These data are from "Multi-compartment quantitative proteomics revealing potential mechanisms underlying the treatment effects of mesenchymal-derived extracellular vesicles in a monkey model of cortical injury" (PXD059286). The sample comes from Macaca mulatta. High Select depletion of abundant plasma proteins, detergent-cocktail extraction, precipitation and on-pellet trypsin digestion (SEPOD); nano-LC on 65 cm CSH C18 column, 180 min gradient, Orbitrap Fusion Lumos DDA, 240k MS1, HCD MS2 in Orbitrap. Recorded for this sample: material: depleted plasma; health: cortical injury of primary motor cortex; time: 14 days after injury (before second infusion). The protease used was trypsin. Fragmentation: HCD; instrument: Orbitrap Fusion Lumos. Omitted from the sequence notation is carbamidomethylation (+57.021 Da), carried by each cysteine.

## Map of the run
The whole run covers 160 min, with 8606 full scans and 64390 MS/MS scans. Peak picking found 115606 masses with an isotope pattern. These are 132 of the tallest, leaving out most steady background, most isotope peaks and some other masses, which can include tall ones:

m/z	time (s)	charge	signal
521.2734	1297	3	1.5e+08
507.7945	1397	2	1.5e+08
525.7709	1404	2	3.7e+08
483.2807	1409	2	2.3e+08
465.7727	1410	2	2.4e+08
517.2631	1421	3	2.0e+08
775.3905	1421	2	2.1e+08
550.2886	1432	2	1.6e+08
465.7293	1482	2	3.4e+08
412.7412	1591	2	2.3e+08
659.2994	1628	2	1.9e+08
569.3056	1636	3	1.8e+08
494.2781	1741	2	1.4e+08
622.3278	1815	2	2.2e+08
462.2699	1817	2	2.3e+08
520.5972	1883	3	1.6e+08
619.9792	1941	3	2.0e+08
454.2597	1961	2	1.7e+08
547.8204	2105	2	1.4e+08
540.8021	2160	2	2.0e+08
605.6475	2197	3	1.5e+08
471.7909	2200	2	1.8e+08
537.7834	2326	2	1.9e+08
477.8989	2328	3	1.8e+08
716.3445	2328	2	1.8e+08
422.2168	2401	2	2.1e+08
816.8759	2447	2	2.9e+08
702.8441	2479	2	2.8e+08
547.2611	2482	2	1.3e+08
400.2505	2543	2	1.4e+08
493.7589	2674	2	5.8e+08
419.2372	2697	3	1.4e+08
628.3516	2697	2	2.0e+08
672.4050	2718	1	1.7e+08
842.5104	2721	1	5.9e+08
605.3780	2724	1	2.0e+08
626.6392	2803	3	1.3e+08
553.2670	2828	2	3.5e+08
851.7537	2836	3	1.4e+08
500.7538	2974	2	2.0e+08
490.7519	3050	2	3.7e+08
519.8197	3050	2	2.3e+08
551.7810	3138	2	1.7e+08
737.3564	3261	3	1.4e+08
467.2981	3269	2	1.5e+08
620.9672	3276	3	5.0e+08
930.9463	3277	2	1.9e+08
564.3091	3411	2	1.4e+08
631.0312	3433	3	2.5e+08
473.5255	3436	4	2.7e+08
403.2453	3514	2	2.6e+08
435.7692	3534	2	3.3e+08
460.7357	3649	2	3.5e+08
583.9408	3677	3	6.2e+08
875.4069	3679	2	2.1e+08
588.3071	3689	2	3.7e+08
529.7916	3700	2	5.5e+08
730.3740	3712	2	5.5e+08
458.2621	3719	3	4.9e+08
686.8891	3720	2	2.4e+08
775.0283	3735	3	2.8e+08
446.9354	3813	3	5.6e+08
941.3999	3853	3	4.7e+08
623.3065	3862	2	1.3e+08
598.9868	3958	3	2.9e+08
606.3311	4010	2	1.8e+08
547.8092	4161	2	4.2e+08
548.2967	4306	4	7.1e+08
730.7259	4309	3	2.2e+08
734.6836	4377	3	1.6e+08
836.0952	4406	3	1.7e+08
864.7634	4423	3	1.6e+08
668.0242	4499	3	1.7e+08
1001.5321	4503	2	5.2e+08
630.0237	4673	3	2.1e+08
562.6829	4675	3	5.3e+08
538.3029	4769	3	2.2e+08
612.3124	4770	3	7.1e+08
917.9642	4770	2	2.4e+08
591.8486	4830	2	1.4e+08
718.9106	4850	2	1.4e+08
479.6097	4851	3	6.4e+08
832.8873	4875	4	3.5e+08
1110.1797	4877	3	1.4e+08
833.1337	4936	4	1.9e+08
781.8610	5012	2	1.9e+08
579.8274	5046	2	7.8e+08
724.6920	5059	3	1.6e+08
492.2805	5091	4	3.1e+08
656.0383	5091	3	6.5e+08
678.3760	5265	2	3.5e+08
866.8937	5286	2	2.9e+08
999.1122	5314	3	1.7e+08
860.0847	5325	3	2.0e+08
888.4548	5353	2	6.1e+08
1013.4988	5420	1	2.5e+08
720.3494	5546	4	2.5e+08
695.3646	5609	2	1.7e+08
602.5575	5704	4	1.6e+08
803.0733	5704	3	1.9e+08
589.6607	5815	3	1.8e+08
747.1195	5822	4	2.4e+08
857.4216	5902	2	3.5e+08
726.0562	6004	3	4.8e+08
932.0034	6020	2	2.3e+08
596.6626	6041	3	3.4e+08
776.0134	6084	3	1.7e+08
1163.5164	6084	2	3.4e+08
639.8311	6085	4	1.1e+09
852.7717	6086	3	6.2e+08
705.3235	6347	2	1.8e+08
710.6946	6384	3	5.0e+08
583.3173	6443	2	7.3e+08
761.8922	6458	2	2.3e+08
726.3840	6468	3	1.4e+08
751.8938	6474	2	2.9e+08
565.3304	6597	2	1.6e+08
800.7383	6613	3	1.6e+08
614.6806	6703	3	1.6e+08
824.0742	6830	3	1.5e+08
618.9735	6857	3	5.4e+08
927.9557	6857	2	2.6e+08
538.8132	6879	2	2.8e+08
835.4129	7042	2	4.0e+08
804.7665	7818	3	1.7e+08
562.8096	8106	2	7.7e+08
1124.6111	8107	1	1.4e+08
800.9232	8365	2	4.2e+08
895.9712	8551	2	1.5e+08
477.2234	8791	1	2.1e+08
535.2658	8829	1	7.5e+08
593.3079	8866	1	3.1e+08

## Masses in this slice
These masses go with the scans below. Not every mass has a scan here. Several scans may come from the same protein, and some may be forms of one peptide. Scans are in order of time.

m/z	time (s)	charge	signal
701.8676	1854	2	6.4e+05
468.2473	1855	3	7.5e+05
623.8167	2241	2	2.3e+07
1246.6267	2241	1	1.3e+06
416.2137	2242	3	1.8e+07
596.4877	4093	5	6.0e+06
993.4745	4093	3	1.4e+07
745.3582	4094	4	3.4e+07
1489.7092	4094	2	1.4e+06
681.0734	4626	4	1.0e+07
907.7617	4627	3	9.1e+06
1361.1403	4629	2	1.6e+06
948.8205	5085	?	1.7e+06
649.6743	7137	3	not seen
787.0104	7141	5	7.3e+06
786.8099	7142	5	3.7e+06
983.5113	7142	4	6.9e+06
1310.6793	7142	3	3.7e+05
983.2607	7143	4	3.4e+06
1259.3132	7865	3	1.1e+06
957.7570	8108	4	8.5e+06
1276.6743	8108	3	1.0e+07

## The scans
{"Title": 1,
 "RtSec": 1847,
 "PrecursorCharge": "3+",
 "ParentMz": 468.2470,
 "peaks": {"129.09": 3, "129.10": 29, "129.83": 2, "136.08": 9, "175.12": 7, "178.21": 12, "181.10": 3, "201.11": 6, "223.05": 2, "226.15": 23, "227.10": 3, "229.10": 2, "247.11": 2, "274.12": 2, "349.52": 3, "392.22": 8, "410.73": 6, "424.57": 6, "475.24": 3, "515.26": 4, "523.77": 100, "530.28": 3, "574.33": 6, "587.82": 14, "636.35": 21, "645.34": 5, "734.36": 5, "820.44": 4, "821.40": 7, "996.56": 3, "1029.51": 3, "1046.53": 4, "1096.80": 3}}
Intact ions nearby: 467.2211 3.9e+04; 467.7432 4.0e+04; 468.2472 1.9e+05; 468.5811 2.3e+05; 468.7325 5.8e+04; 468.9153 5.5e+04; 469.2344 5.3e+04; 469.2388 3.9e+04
Best candidate: MPKPEASFSPRR
Est. probability: 99%
From: Inter-alpha-trypsin inhibitor heavy chain 4 (EGK_11564, G7ML30)
Peak annotations:
- 175.12: y1
- 201.11: a2
- 226.15: int PK
- 227.10: int PE
- 229.10: b2
- 349.52: y9 3+
- 392.22: y10 3+
- 410.73: y7 2+
- 424.57: y11 3+
- 475.24: y8 2+
- 515.26: y9-NH3 2+
- 523.77: y9 2+
- 587.82: y10 2+
- 636.35: y11 2+
- 645.34: y5-NH3
- 820.44: y7
- 1029.51: y9-NH3
- 1046.53: y9

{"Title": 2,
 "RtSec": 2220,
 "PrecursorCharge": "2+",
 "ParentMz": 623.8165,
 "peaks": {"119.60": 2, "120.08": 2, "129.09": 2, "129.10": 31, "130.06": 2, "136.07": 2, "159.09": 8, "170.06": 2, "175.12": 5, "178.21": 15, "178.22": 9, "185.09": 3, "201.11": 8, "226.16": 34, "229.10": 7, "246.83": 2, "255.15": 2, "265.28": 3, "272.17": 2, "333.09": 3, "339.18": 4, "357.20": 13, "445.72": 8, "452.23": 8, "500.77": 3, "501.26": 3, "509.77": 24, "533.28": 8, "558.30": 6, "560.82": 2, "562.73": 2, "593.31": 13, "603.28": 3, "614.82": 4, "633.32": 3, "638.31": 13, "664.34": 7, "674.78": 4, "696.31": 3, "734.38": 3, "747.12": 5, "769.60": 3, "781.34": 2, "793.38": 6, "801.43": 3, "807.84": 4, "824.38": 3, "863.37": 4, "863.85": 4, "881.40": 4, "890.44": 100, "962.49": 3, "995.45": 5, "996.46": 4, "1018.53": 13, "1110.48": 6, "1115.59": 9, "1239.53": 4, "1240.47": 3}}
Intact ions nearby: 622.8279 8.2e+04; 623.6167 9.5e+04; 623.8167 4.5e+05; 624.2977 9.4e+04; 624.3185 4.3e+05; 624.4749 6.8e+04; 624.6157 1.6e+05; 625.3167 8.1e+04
Against scan 1, this peptide measures about 156.10 Da lighter. Recurring here: that scan's b2 and y1. Moved by the same mass, divided by the ion's charge: that scan's y7 to 664.34 (y6 here), y9 to 890.44 (y8 here), y9 2+ to 445.72 (y8 2+ here), y10 2+ to 509.77 (y9 2+ here), y11 2+ to 558.30 (y10 2+ here).
Best candidate: MPKPEASFSPR
Est. probability: 99%
From: Inter-alpha-trypsin inhibitor heavy chain 4 (EGK_11564, G7ML30)
Peak annotations:
- 120.08: imm F
- 175.12: y1
- 185.09: int SP
- 201.11: a2
- 226.16: int PK
- 229.10: b2
- 255.15: y2-NH3
- 272.17: y2
- 339.18: b3-H2O
- 357.20: b3
- 445.72: y8 2+
- 501.26: y9-NH3 2+
- 509.77: y9 2+
- 558.30: y10 2+
- 593.31: y5
- 664.34: y6
- 793.38: y7
- 890.44: y8
- 1018.53: y9
- 1115.59: y10
Likely also present: KQCSKEDGGGWWYNR [z=3] - y3 452.23, y4 638.31, y5 824.38, y8 995.45, y9 1110.48

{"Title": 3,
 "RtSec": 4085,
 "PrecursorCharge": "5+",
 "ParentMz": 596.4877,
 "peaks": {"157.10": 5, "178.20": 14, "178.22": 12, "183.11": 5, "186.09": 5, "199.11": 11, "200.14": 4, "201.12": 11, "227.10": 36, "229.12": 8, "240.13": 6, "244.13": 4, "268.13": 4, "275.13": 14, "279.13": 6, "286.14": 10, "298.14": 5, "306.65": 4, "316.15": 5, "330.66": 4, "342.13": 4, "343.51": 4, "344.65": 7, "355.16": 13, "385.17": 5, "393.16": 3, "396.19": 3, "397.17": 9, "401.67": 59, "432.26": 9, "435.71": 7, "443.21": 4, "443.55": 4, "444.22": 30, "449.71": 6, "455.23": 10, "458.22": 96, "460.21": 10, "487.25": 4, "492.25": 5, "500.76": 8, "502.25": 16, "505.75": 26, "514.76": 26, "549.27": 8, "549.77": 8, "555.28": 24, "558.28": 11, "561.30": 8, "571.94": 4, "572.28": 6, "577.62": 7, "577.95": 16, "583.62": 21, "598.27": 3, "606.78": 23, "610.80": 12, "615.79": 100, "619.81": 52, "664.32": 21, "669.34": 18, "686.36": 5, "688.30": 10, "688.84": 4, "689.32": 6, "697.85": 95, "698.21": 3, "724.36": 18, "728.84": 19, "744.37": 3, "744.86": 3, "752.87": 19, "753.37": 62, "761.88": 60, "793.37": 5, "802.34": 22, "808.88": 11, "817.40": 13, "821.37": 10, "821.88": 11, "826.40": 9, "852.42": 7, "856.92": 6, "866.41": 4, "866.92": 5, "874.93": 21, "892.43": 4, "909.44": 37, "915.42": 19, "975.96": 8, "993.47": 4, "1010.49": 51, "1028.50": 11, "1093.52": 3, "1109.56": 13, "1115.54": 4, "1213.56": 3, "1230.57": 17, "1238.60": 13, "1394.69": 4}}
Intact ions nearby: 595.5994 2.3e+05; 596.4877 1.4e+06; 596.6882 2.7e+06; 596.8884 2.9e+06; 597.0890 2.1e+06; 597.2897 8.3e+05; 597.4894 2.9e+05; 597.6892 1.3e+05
Best candidate: HHQGPMNLLSDPEQGVEVTGQYEREK
Est. probability: 99%
From: Inter-alpha-trypsin inhibitor heavy chain 4 (EGK_11564, G7ML30)
Peak annotations:
- 157.10: int GV
- 183.11: int LS-H2O
- 186.09: int QG
- 199.11: int PE-CO
- 201.12: int LS
- 227.10: int PE
- 229.12: int VE
- 268.13: int GVE-H2O
- 275.13: b2
- 279.13: b5 2+
- 286.14: int GVE
- 298.14: int LSD-H2O
- 316.15: int LSD
- 342.13: int DPE
- 343.51: b9 3+
- 344.65: b6 2+
- 355.16: int PEQ
- 385.17: b3-H2O
- 393.16: b7-NH3 2+
- 401.67: b7 2+
- 432.26: y3
- 443.21: b12 3+
- 443.55: b12 3+ 13C
- 449.71: b8-NH3 2+
- 455.23: y7 2+
- 458.22: b8 2+
- 460.21: b4
- 505.75: y8 2+
- 514.76: b9 2+
- 549.27: b10-H2O 2+
- 555.28: y9 2+
- 558.28: b10 2+
- 561.30: y4
- 583.62: y15 3+
- 606.78: b11-H2O 2+
- 610.80: y10-H2O 2+
- 615.79: b11 2+
- 619.81: y10 2+
- 664.32: b12 2+
- 669.34: y11 2+
- 688.30: b6
- 688.84: y12-H2O 2+
- 697.85: y12 2+
- 724.36: y5
- 728.84: b13 2+
- 752.87: y13-H2O 2+
- 753.37: y13-NH3 2+
- 761.88: y13 2+
- 802.34: b7
- 817.40: y14-H2O 2+
- 821.37: b15 2+
- 821.88: b15 2+ 13C
- 826.40: y14 2+
- 852.42: y6
- 866.41: y15-NH3 2+
- 866.92: y15-NH3 2+ 13C
- 874.93: y15 2+
- 909.44: y7
- 915.42: b8
- 975.96: y17 2+
- 993.47: y8-NH3
- 1010.49: y8
- 1028.50: b9
- 1109.56: y9
- 1115.54: b10
- 1230.57: b11
- 1238.60: y10
- 1394.69: y12

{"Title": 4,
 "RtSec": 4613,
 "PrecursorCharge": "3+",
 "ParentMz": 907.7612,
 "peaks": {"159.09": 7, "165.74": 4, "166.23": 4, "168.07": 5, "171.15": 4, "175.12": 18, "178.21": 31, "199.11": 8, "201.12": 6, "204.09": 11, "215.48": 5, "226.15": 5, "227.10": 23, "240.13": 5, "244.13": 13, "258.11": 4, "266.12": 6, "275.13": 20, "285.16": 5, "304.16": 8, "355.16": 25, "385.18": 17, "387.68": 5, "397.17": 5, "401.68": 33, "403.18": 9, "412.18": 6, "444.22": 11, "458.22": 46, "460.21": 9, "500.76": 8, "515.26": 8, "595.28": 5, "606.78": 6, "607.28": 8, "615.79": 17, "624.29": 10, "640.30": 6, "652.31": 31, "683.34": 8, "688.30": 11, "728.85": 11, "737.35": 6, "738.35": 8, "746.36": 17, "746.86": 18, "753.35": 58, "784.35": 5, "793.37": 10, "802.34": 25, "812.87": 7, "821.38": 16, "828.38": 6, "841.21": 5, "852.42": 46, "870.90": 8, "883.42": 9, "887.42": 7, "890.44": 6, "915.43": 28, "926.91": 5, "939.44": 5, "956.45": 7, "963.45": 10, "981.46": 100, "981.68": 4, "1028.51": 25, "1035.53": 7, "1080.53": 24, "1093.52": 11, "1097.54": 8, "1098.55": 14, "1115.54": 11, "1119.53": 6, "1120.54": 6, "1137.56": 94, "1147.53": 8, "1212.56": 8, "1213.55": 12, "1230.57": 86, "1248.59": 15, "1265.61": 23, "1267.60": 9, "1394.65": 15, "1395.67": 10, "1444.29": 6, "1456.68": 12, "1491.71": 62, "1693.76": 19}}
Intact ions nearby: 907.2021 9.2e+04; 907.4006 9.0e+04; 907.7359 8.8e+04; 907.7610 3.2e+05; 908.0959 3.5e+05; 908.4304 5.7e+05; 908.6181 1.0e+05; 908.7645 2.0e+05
Relative to scan 3, the neutral mass is about 257.14 Da lighter. Recurring here: scan 3's b8, b8 2+, b9, b10, b11, b11 2+, b13 2+ and b15 2+. Moved by the same mass: that scan's y3 to 175.12 (y1 here), y4 to 304.16 (y2 here), y6 to 595.28 (y4 here), y7 to 652.31 (y5 here), y8 to 753.35 (y6 here).
Best candidate: HHQGPMNLLSDPEQGVEVTGQYER
Est. probability: 99%
From: Inter-alpha-trypsin inhibitor heavy chain 4 (EGK_11564, G7ML30)
Peak annotations:
- 175.12: y1
- 199.11: int PE-CO
- 201.12: int LS
- 227.10: int PE
- 258.11: int EQ
- 266.12: int HQ
- 275.13: b2
- 285.16: int QGV
- 304.16: y2
- 355.16: int PEQ
- 385.18: b3-H2O
- 401.68: b7 2+
- 403.18: b3
- 412.18: int PEQG
- 458.22: b8 2+
- 460.21: b4
- 595.28: y4
- 606.78: b11-H2O 2+
- 607.28: b11-NH3 2+
- 615.79: b11 2+
- 640.30: int PEQGVE
- 652.31: y5
- 688.30: b6
- 728.85: b13 2+
- 737.35: y13-H2O 2+
- 746.36: y13 2+
- 746.86: y13 2+ 13C
- 753.35: y6
- 784.35: b14-NH3 2+
- 802.34: b7
- 812.87: b15-NH3 2+
- 821.38: b15 2+
- 852.42: y7
- 870.90: b16 2+
- 915.43: b8
- 926.91: b17-NH3 2+
- 963.45: y8-H2O
- 981.46: y8
- 1028.51: b9
- 1080.53: y9
- 1097.54: b10-H2O
- 1115.54: b10
- 1120.54: y10-NH3
- 1137.56: y10
- 1212.56: b11-H2O
- 1213.55: b11-NH3
- 1230.57: b11
- 1248.59: y11-NH3
- 1265.61: y11
- 1394.65: y12
- 1456.68: b13
- 1491.71: y13
- 1693.76: y15

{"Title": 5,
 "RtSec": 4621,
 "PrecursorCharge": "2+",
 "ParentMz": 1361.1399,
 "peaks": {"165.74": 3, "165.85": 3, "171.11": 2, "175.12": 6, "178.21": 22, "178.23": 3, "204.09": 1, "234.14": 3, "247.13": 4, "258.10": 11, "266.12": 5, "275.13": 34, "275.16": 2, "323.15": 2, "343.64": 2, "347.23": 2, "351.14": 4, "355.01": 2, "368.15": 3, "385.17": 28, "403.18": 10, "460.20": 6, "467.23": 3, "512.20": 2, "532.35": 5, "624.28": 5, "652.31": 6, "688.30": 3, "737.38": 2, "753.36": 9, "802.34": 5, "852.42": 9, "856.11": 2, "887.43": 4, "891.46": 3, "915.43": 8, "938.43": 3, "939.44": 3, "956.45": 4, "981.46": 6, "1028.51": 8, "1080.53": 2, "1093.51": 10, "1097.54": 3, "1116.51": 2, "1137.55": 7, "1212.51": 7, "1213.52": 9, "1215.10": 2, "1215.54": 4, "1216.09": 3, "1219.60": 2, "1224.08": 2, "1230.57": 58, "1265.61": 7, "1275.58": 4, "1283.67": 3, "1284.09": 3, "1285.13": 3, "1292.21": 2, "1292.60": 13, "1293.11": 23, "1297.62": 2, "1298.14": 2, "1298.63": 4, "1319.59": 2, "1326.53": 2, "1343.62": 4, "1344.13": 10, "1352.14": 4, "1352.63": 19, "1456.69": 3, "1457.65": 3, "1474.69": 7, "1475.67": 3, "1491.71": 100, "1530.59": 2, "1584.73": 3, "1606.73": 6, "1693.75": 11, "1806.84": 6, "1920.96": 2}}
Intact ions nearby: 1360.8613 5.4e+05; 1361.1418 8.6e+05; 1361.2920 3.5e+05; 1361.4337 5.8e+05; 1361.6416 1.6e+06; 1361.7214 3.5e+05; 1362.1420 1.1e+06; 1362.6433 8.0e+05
Same neutral mass as scan 4, at another charge and at about the same time. Shared peaks include that scan's y6, y7, y8, y9, y10, y11, y13 and y15.
Best candidate: HHQGPMNLLSDPEQGVEVTGQYER
Est. probability: 99%
From: Inter-alpha-trypsin inhibitor heavy chain 4 (EGK_11564, G7ML30)
Peak annotations:
- 175.12: y1
- 247.13: a2
- 266.12: int HQ
- 275.13: b2
- 323.15: int HQG
- 385.17: b3-H2O
- 403.18: b3
- 460.20: b4
- 467.23: y3
- 652.31: y5
- 688.30: b6
- 753.36: y6
- 802.34: b7
- 852.42: y7
- 887.43: a8
- 915.43: b8
- 981.46: y8
- 1028.51: b9
- 1080.53: y9
- 1097.54: b10-H2O
- 1137.55: y10
- 1224.08: y22 2+
- 1230.57: b11
- 1265.61: y11
- 1284.09: y23-NH3 2+
- 1292.60: y23 2+
- 1293.11: y23 2+ 13C
- 1352.14: prec-H2O 2+
- 1352.63: prec-NH3 2+
- 1474.69: y13-NH3
- 1491.71: y13
- 1584.73: b14
- 1606.73: y14
- 1693.75: y15
- 1806.84: y16

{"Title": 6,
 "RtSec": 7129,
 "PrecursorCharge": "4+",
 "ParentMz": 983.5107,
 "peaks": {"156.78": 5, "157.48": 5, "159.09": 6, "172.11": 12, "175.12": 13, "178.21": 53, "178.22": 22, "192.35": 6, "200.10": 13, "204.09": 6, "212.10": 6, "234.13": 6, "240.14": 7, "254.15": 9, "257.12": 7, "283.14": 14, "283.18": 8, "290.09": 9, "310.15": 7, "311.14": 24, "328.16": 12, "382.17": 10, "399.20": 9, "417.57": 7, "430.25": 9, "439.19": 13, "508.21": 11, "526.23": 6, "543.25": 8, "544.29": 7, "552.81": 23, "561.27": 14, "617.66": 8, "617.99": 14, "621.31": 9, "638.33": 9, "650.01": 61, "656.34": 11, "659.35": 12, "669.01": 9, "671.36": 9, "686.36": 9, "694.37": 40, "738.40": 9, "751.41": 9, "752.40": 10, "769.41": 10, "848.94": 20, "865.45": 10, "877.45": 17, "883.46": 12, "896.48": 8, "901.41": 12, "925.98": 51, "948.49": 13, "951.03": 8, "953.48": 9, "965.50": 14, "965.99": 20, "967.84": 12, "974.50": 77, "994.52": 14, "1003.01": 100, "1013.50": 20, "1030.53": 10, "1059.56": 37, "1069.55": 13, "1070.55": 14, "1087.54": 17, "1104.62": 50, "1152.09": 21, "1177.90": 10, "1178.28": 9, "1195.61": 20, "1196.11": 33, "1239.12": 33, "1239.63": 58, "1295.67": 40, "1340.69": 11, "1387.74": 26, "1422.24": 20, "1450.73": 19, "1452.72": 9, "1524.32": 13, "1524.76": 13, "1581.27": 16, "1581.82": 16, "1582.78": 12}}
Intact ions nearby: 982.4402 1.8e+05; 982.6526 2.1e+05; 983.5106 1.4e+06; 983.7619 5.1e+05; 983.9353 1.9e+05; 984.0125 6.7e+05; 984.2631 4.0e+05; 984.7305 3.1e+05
Best candidate: QAGAAGSLLNFGPGVLSSGQLGPPGPPN(+0.98)APDHAALHPFRR via the M+1 peak
Est. probability: 90%
From: Inter-alpha-trypsin inhibitor heavy chain 4 (EGK_11564, G7ML30)
Peak annotations:
- 172.11: a2
- 175.12: y1
- 200.10: b2
- 212.10: int GPG
- 254.15: int PGV
- 257.12: b3
- 310.15: b4-H2O
- 311.14: b4-NH3
- 328.16: b4
- 382.17: b5-NH3
- 399.20: b5
- 439.19: b6-NH3
- 526.23: b7-NH3
- 543.25: b7
- 552.81: y9 2+
- 561.27: int PPGPPN(+0.98)
- 617.66: y17 3+
- 617.99: y17 3+ 13C
- 638.33: b8-H2O
- 650.01: y18 3+
- 656.34: b8
- 669.01: y19 3+
- 694.37: y12 2+
- 751.41: b9-H2O
- 752.40: b9-NH3
- 769.41: b9
- 848.94: y15 2+
- 865.45: b10-H2O
- 877.45: y16 2+
- 883.46: b10
- 925.98: y17 2+
- 948.49: y28 3+
- 965.50: y18-H2O 2+
- 965.99: y18-NH3 2+
- 974.50: y18 2+
- 1003.01: y19 2+
- 1013.50: b11-NH3
- 1030.53: b11
- 1059.56: y20 2+
- 1069.55: b12-H2O
- 1070.55: b12-H2O 13C
- 1087.54: b12
- 1104.62: y9
- 1152.09: y22 2+
- 1195.61: y23 2+
- 1196.11: y23 2+ 13C
- 1239.12: y24 2+
- 1239.63: y24 2+ 13C
- 1295.67: y25 2+
- 1340.69: b15
- 1387.74: y12
- 1422.24: y28 2+
- 1450.73: y29 2+
- 1581.82: y14-H2O
- 1582.78: y14-NH3

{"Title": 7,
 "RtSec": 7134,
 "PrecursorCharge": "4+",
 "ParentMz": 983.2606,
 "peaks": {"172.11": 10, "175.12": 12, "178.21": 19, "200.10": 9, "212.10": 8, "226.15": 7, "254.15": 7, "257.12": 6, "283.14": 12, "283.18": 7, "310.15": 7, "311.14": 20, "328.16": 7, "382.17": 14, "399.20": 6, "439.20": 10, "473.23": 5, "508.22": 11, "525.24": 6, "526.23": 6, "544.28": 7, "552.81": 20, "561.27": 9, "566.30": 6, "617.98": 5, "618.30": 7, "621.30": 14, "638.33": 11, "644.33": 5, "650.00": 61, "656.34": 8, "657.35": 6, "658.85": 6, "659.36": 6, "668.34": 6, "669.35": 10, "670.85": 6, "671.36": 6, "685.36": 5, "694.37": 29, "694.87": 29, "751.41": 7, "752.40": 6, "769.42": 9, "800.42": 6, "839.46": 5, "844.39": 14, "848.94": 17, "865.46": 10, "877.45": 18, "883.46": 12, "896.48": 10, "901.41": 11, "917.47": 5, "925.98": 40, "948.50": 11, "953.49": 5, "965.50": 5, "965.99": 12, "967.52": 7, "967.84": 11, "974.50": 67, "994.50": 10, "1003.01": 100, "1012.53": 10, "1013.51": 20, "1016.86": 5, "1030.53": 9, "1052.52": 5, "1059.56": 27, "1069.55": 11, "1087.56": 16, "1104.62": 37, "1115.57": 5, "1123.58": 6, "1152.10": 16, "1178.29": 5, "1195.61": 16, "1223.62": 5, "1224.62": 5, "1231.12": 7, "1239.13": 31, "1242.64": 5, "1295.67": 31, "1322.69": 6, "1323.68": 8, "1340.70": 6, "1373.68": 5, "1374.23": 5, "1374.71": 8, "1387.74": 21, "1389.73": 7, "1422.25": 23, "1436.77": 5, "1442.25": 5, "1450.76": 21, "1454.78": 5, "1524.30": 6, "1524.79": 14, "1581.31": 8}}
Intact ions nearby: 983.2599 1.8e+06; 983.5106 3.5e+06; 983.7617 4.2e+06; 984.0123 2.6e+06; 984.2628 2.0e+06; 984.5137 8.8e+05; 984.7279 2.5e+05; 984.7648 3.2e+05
Best candidate: QAGAAGSLLNFGPGVLSSGQLGPPGPPN(+0.98)APDHAALHPFRR
Est. probability: 98%
From: Inter-alpha-trypsin inhibitor heavy chain 4 (EGK_11564, G7ML30)
Peak annotations:
- 172.11: a2
- 175.12: y1
- 200.10: b2
- 212.10: int GPG
- 254.15: int PGV
- 257.12: b3
- 310.15: b4-H2O
- 311.14: b4-NH3
- 328.16: b4
- 382.17: b5-NH3
- 399.20: b5
- 439.20: b6-NH3
- 525.24: b7-H2O
- 526.23: b7-NH3
- 552.81: y9 2+
- 561.27: int PPGPPN(+0.98)
- 566.30: y15 3+
- 638.33: b8-H2O
- 650.00: y18 3+
- 656.34: b8
- 658.85: y11 2+
- 685.36: y12-H2O 2+
- 694.37: y12 2+
- 694.87: y12 2+ 13C
- 751.41: b9-H2O
- 752.40: b9-NH3
- 769.42: b9
- 800.42: y14 2+
- 848.94: y15 2+
- 865.46: b10-H2O
- 877.45: y16 2+
- 883.46: b10
- 917.47: y17-NH3 2+
- 925.98: y17 2+
- 948.50: y28 3+
- 965.50: y18-H2O 2+
- 965.99: y18-NH3 2+
- 974.50: y18 2+
- 994.50: y19-NH3 2+
- 1003.01: y19 2+
- 1012.53: b11-H2O
- 1013.51: b11-NH3
- 1030.53: b11
- 1059.56: y20 2+
- 1069.55: b12-H2O
- 1087.56: b12
- 1104.62: y9
- 1123.58: y21 2+
- 1152.10: y22 2+
- 1195.61: y23 2+
- 1223.62: b14-H2O
- 1224.62: b14-H2O 13C
- 1239.13: y24 2+
- 1295.67: y25 2+
- 1322.69: b15-H2O
- 1323.68: b15-NH3
- 1340.70: b15
- 1387.74: y12
- 1422.25: y28 2+
- 1436.77: b16-NH3
- 1442.25: y29-NH3 2+
- 1450.76: y29 2+
- 1524.30: y30 2+
- 1524.79: y30 2+ 13C
- 1581.31: y31 2+

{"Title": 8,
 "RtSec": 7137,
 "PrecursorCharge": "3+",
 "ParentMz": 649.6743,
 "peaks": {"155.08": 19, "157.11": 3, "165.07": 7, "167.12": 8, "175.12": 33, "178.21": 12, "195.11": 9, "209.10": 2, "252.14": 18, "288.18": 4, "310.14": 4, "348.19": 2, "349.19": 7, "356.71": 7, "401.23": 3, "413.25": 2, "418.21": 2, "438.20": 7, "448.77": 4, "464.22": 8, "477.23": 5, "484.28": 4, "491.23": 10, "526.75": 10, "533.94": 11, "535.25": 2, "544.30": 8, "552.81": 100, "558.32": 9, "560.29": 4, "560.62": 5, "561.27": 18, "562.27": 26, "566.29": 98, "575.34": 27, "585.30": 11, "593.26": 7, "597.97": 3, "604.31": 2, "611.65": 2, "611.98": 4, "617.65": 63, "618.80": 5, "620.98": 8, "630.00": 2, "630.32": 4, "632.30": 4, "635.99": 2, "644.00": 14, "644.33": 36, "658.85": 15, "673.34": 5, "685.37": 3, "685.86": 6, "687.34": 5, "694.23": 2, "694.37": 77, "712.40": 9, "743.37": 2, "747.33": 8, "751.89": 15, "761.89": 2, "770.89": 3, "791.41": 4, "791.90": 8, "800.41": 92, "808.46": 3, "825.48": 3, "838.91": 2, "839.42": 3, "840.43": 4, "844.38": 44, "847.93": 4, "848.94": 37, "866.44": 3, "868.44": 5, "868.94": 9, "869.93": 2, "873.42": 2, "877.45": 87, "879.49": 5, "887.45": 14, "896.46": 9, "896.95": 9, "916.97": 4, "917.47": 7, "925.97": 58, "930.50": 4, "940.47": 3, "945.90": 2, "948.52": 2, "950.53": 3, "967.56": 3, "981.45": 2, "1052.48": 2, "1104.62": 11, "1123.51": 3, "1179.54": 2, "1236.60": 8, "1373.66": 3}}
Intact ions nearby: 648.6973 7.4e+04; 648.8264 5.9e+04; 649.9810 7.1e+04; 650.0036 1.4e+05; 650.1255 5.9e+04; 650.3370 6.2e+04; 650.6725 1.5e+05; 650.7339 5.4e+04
Compared with scan 7, this peptide measures about 1983.01 Da lighter. Shared peaks include that scan's y1, y9, y9 2+, y11 2+ and y12 2+.
Best candidate: PPGPPNAPDHAALHPFRR
Est. probability: 99%
From: Inter-alpha-trypsin inhibitor heavy chain 4 (EGK_11564, G7ML30)
Peak annotations:
- 157.11: y1-H2O
- 167.12: a2
- 175.12: y1
- 195.11: b2
- 252.14: b3
- 288.18: y4 2+
- 348.19: y5-NH3 2+
- 349.19: b4
- 356.71: y5 2+
- 401.23: int PFR
- 413.25: y6 2+
- 448.77: y7 2+
- 484.28: y8 2+
- 544.30: y9-NH3 2+
- 552.81: y9 2+
- 558.32: y4-NH3
- 575.34: y4
- 644.00: prec-NH3 3+
- 658.85: y11 2+
- 685.37: y12-H2O 2+
- 685.86: y12-NH3 2+
- 694.37: y12 2+
- 712.40: y5
- 791.41: y14-NH3 2+
- 808.46: y6-NH3
- 825.48: y6
- 868.44: y16-NH3 2+
- 868.94: y16-NH3 2+ 13C
- 916.97: y17-NH3 2+
- 917.47: y17-NH3 2+ 13C
- 950.53: y8-NH3
- 967.56: y8
- 1104.62: y9

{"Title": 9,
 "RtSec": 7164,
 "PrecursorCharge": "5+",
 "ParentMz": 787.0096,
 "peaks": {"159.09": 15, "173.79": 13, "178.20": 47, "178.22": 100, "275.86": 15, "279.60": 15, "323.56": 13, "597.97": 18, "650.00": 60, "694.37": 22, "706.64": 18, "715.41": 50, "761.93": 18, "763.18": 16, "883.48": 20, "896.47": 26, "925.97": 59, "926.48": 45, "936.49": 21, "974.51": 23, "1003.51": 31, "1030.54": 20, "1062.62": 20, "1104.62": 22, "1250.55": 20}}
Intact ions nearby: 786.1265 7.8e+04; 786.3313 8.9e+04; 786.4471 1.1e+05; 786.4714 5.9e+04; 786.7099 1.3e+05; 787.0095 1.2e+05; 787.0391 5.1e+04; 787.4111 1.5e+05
Best candidate: QAGAAGSLLNFGPGVLSSGQLGPPGPPN(+0.98)APDHAALHPFRR via the M+1 peak
Est. probability: 60%
From: Inter-alpha-trypsin inhibitor heavy chain 4 (EGK_11564, G7ML30), if the peptide is right
Peak annotations:
- 650.00: y18 3+
- 694.37: y12 2+
- 883.48: b10
- 925.97: y17 2+
- 974.51: y18 2+
- 1030.54: b11
- 1104.62: y9

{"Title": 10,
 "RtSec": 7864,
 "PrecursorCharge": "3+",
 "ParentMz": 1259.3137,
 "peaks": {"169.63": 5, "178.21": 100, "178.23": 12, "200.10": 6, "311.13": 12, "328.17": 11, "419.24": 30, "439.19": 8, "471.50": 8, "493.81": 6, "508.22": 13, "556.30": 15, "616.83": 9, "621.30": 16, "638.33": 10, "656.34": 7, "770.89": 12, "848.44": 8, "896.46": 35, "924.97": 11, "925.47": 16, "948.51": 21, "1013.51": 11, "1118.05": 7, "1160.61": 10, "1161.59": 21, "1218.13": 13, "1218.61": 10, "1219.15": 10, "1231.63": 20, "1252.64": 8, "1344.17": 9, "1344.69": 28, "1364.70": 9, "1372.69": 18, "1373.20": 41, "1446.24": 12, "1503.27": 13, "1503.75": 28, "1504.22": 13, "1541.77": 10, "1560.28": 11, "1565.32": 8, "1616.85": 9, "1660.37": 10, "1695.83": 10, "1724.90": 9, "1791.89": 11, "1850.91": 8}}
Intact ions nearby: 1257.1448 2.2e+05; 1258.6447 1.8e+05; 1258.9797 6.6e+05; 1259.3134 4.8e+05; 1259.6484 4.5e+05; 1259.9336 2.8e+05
Best candidate: QAGAAGSLLNFGPGVLSSGQLGPPGPPN(+0.98)APDHAALHPFR via the M+2 peak
Est. probability: 90%
From: Inter-alpha-trypsin inhibitor heavy chain 4 (EGK_11564, G7ML30)
Peak annotations:
- 200.10: b2
- 311.13: b4-NH3
- 328.17: b4
- 419.24: y3
- 439.19: b6-NH3
- 556.30: y4
- 638.33: b8-H2O
- 656.34: b8
- 770.89: y14 2+
- 896.46: y17 2+
- 924.97: y18 2+
- 925.47: y18 2+ 13C
- 948.51: y8
- 1013.51: b11-NH3
- 1160.61: y10
- 1231.63: y11
- 1252.64: prec-H2O 3+
- 1344.17: y27 2+
- 1372.69: y28 2+
- 1373.20: y28 2+ 13C
- 1446.24: y29 2+
- 1503.27: y30 2+
- 1791.89: y17

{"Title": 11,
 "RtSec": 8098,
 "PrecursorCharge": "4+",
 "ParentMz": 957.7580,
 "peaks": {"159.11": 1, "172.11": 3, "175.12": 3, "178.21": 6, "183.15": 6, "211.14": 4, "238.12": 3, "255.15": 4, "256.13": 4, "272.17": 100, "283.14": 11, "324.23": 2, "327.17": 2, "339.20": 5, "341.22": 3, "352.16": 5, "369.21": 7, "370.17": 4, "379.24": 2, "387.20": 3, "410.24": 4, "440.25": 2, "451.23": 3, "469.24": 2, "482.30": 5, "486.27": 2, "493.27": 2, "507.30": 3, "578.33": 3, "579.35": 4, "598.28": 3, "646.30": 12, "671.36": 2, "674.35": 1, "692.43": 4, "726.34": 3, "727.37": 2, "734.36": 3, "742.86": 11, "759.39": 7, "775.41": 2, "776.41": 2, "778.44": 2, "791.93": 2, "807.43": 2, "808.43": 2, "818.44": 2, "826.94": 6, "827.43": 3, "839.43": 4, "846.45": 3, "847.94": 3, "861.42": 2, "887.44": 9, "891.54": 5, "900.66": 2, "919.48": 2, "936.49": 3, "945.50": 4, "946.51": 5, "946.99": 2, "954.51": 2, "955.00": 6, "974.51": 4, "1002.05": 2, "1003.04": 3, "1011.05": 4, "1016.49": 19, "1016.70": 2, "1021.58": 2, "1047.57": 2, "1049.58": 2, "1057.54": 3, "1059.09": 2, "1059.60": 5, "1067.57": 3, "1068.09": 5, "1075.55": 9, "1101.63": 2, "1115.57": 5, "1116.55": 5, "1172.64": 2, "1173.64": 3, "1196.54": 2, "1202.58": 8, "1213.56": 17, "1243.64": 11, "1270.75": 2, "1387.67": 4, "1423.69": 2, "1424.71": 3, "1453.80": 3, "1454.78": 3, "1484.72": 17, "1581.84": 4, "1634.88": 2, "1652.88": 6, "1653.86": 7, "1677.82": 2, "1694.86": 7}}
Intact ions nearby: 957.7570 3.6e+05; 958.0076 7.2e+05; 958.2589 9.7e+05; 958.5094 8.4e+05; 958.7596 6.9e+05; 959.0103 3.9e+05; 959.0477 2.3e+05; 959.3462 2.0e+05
Best candidate: IKEATMTAQTPAPIQAPSAILPLPGQSVEQLCVDPR
Est. probability: 99%
From: Inter-alpha-trypsin inhibitor heavy chain 4 (EGK_11564, G7ML30)
Peak annotations:
- 175.12: y1
- 183.15: int PI-CO
- 211.14: int PI
- 238.12: int APS-H2O
- 255.15: y2-NH3
- 256.13: int APS
- 272.17: y2
- 283.14: int PGQ
- 324.23: int ILP
- 327.17: int QTP
- 339.20: int PIQ
- 369.21: int PSAI
- 370.17: y3-NH3
- 379.24: int PAPI
- 387.20: y3
- 410.24: int APIQ
- 469.24: y4-NH3
- 482.30: int PSAIL
- 486.27: y4
- 507.30: int PAPIQ
- 578.33: int PAPIQA
- 598.28: int PGQSVE
- 646.30: y5
- 674.35: b6
- 734.36: y13-NH3 2+
- 742.86: y13 2+
- 759.39: y6
- 775.41: b7
- 776.41: b7 13C
- 818.44: b16-NH3 2+
- 826.94: b16 2+
- 839.43: y15-NH3 2+
- 846.45: b8
- 847.94: y15 2+
- 887.44: y7
- 945.50: b19-H2O 2+
- 946.51: a9
- 954.51: b19 2+
- 974.51: b9
- 1002.05: b20-H2O 2+
- 1011.05: b20 2+
- 1016.49: y8
- 1057.54: b10-H2O
- 1067.57: b21 2+
- 1075.55: b10
- 1115.57: y9
- 1172.64: b23 2+
- 1202.58: y10
- 1243.64: b12
- 1387.67: y12
- 1484.72: y13
- 1581.84: b15
- 1634.88: b16-H2O
- 1652.88: b16
- 1677.82: y15-NH3
- 1694.86: y15

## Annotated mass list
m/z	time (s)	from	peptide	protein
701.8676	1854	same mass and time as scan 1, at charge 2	MPKPEASFSPRR	Inter-alpha-trypsin inhibitor heavy chain 4 (G7ML30)
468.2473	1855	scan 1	MPKPEASFSPRR	Inter-alpha-trypsin inhibitor heavy chain 4 (G7ML30)
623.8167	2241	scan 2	MPKPEASFSPR	Inter-alpha-trypsin inhibitor heavy chain 4 (G7ML30)
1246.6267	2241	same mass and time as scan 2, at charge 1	MPKPEASFSPR	Inter-alpha-trypsin inhibitor heavy chain 4 (G7ML30)
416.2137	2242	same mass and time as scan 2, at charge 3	MPKPEASFSPR	Inter-alpha-trypsin inhibitor heavy chain 4 (G7ML30)
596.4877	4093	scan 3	HHQGPMNLLSDPEQGVEVTGQYEREK	Inter-alpha-trypsin inhibitor heavy chain 4 (G7ML30)
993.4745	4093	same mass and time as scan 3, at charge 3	HHQGPMNLLSDPEQGVEVTGQYEREK	Inter-alpha-trypsin inhibitor heavy chain 4 (G7ML30)
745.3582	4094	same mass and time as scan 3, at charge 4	HHQGPMNLLSDPEQGVEVTGQYEREK	Inter-alpha-trypsin inhibitor heavy chain 4 (G7ML30)
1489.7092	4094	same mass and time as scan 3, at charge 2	HHQGPMNLLSDPEQGVEVTGQYEREK	Inter-alpha-trypsin inhibitor heavy chain 4 (G7ML30)
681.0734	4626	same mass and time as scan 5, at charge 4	HHQGPMNLLSDPEQGVEVTGQYER	Inter-alpha-trypsin inhibitor heavy chain 4 (G7ML30)
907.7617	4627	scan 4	HHQGPMNLLSDPEQGVEVTGQYER	Inter-alpha-trypsin inhibitor heavy chain 4 (G7ML30)
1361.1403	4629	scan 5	HHQGPMNLLSDPEQGVEVTGQYER	Inter-alpha-trypsin inhibitor heavy chain 4 (G7ML30)
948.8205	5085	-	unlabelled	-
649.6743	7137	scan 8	PPGPPNAPDHAALHPFRR	Inter-alpha-trypsin inhibitor heavy chain 4 (G7ML30)
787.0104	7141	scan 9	QAGAAGSLLNFGPGVLSSGQLGPPGPPN(+0.98)APDHAALHPFRR via the M+1 peak (uncertain)	Inter-alpha-trypsin inhibitor heavy chain 4 (G7ML30), if the peptide is right
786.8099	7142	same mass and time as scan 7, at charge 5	QAGAAGSLLNFGPGVLSSGQLGPPGPPN(+0.98)APDHAALHPFRR	Inter-alpha-trypsin inhibitor heavy chain 4 (G7ML30)
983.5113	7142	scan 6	QAGAAGSLLNFGPGVLSSGQLGPPGPPN(+0.98)APDHAALHPFRR via the M+1 peak	Inter-alpha-trypsin inhibitor heavy chain 4 (G7ML30)
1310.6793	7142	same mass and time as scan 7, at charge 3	QAGAAGSLLNFGPGVLSSGQLGPPGPPN(+0.98)APDHAALHPFRR	Inter-alpha-trypsin inhibitor heavy chain 4 (G7ML30)
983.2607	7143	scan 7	QAGAAGSLLNFGPGVLSSGQLGPPGPPN(+0.98)APDHAALHPFRR	Inter-alpha-trypsin inhibitor heavy chain 4 (G7ML30)
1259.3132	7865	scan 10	QAGAAGSLLNFGPGVLSSGQLGPPGPPN(+0.98)APDHAALHPFR via the M+2 peak	Inter-alpha-trypsin inhibitor heavy chain 4 (G7ML30)
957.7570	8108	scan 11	IKEATMTAQTPAPIQAPSAILPLPGQSVEQLCVDPR	Inter-alpha-trypsin inhibitor heavy chain 4 (G7ML30)
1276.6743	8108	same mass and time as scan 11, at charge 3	IKEATMTAQTPAPIQAPSAILPLPGQSVEQLCVDPR	Inter-alpha-trypsin inhibitor heavy chain 4 (G7ML30)

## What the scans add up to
- Scans 1, 2, 3, 4, 5, 6, 7, 8, 10 and 11: 8 peptides of Inter-alpha-trypsin inhibitor heavy chain 4 (EGK_11564, G7ML30). These scans cover residues 634-645, 650-689 and 717-778 of its 931 residues. Scan 9 may belong here too.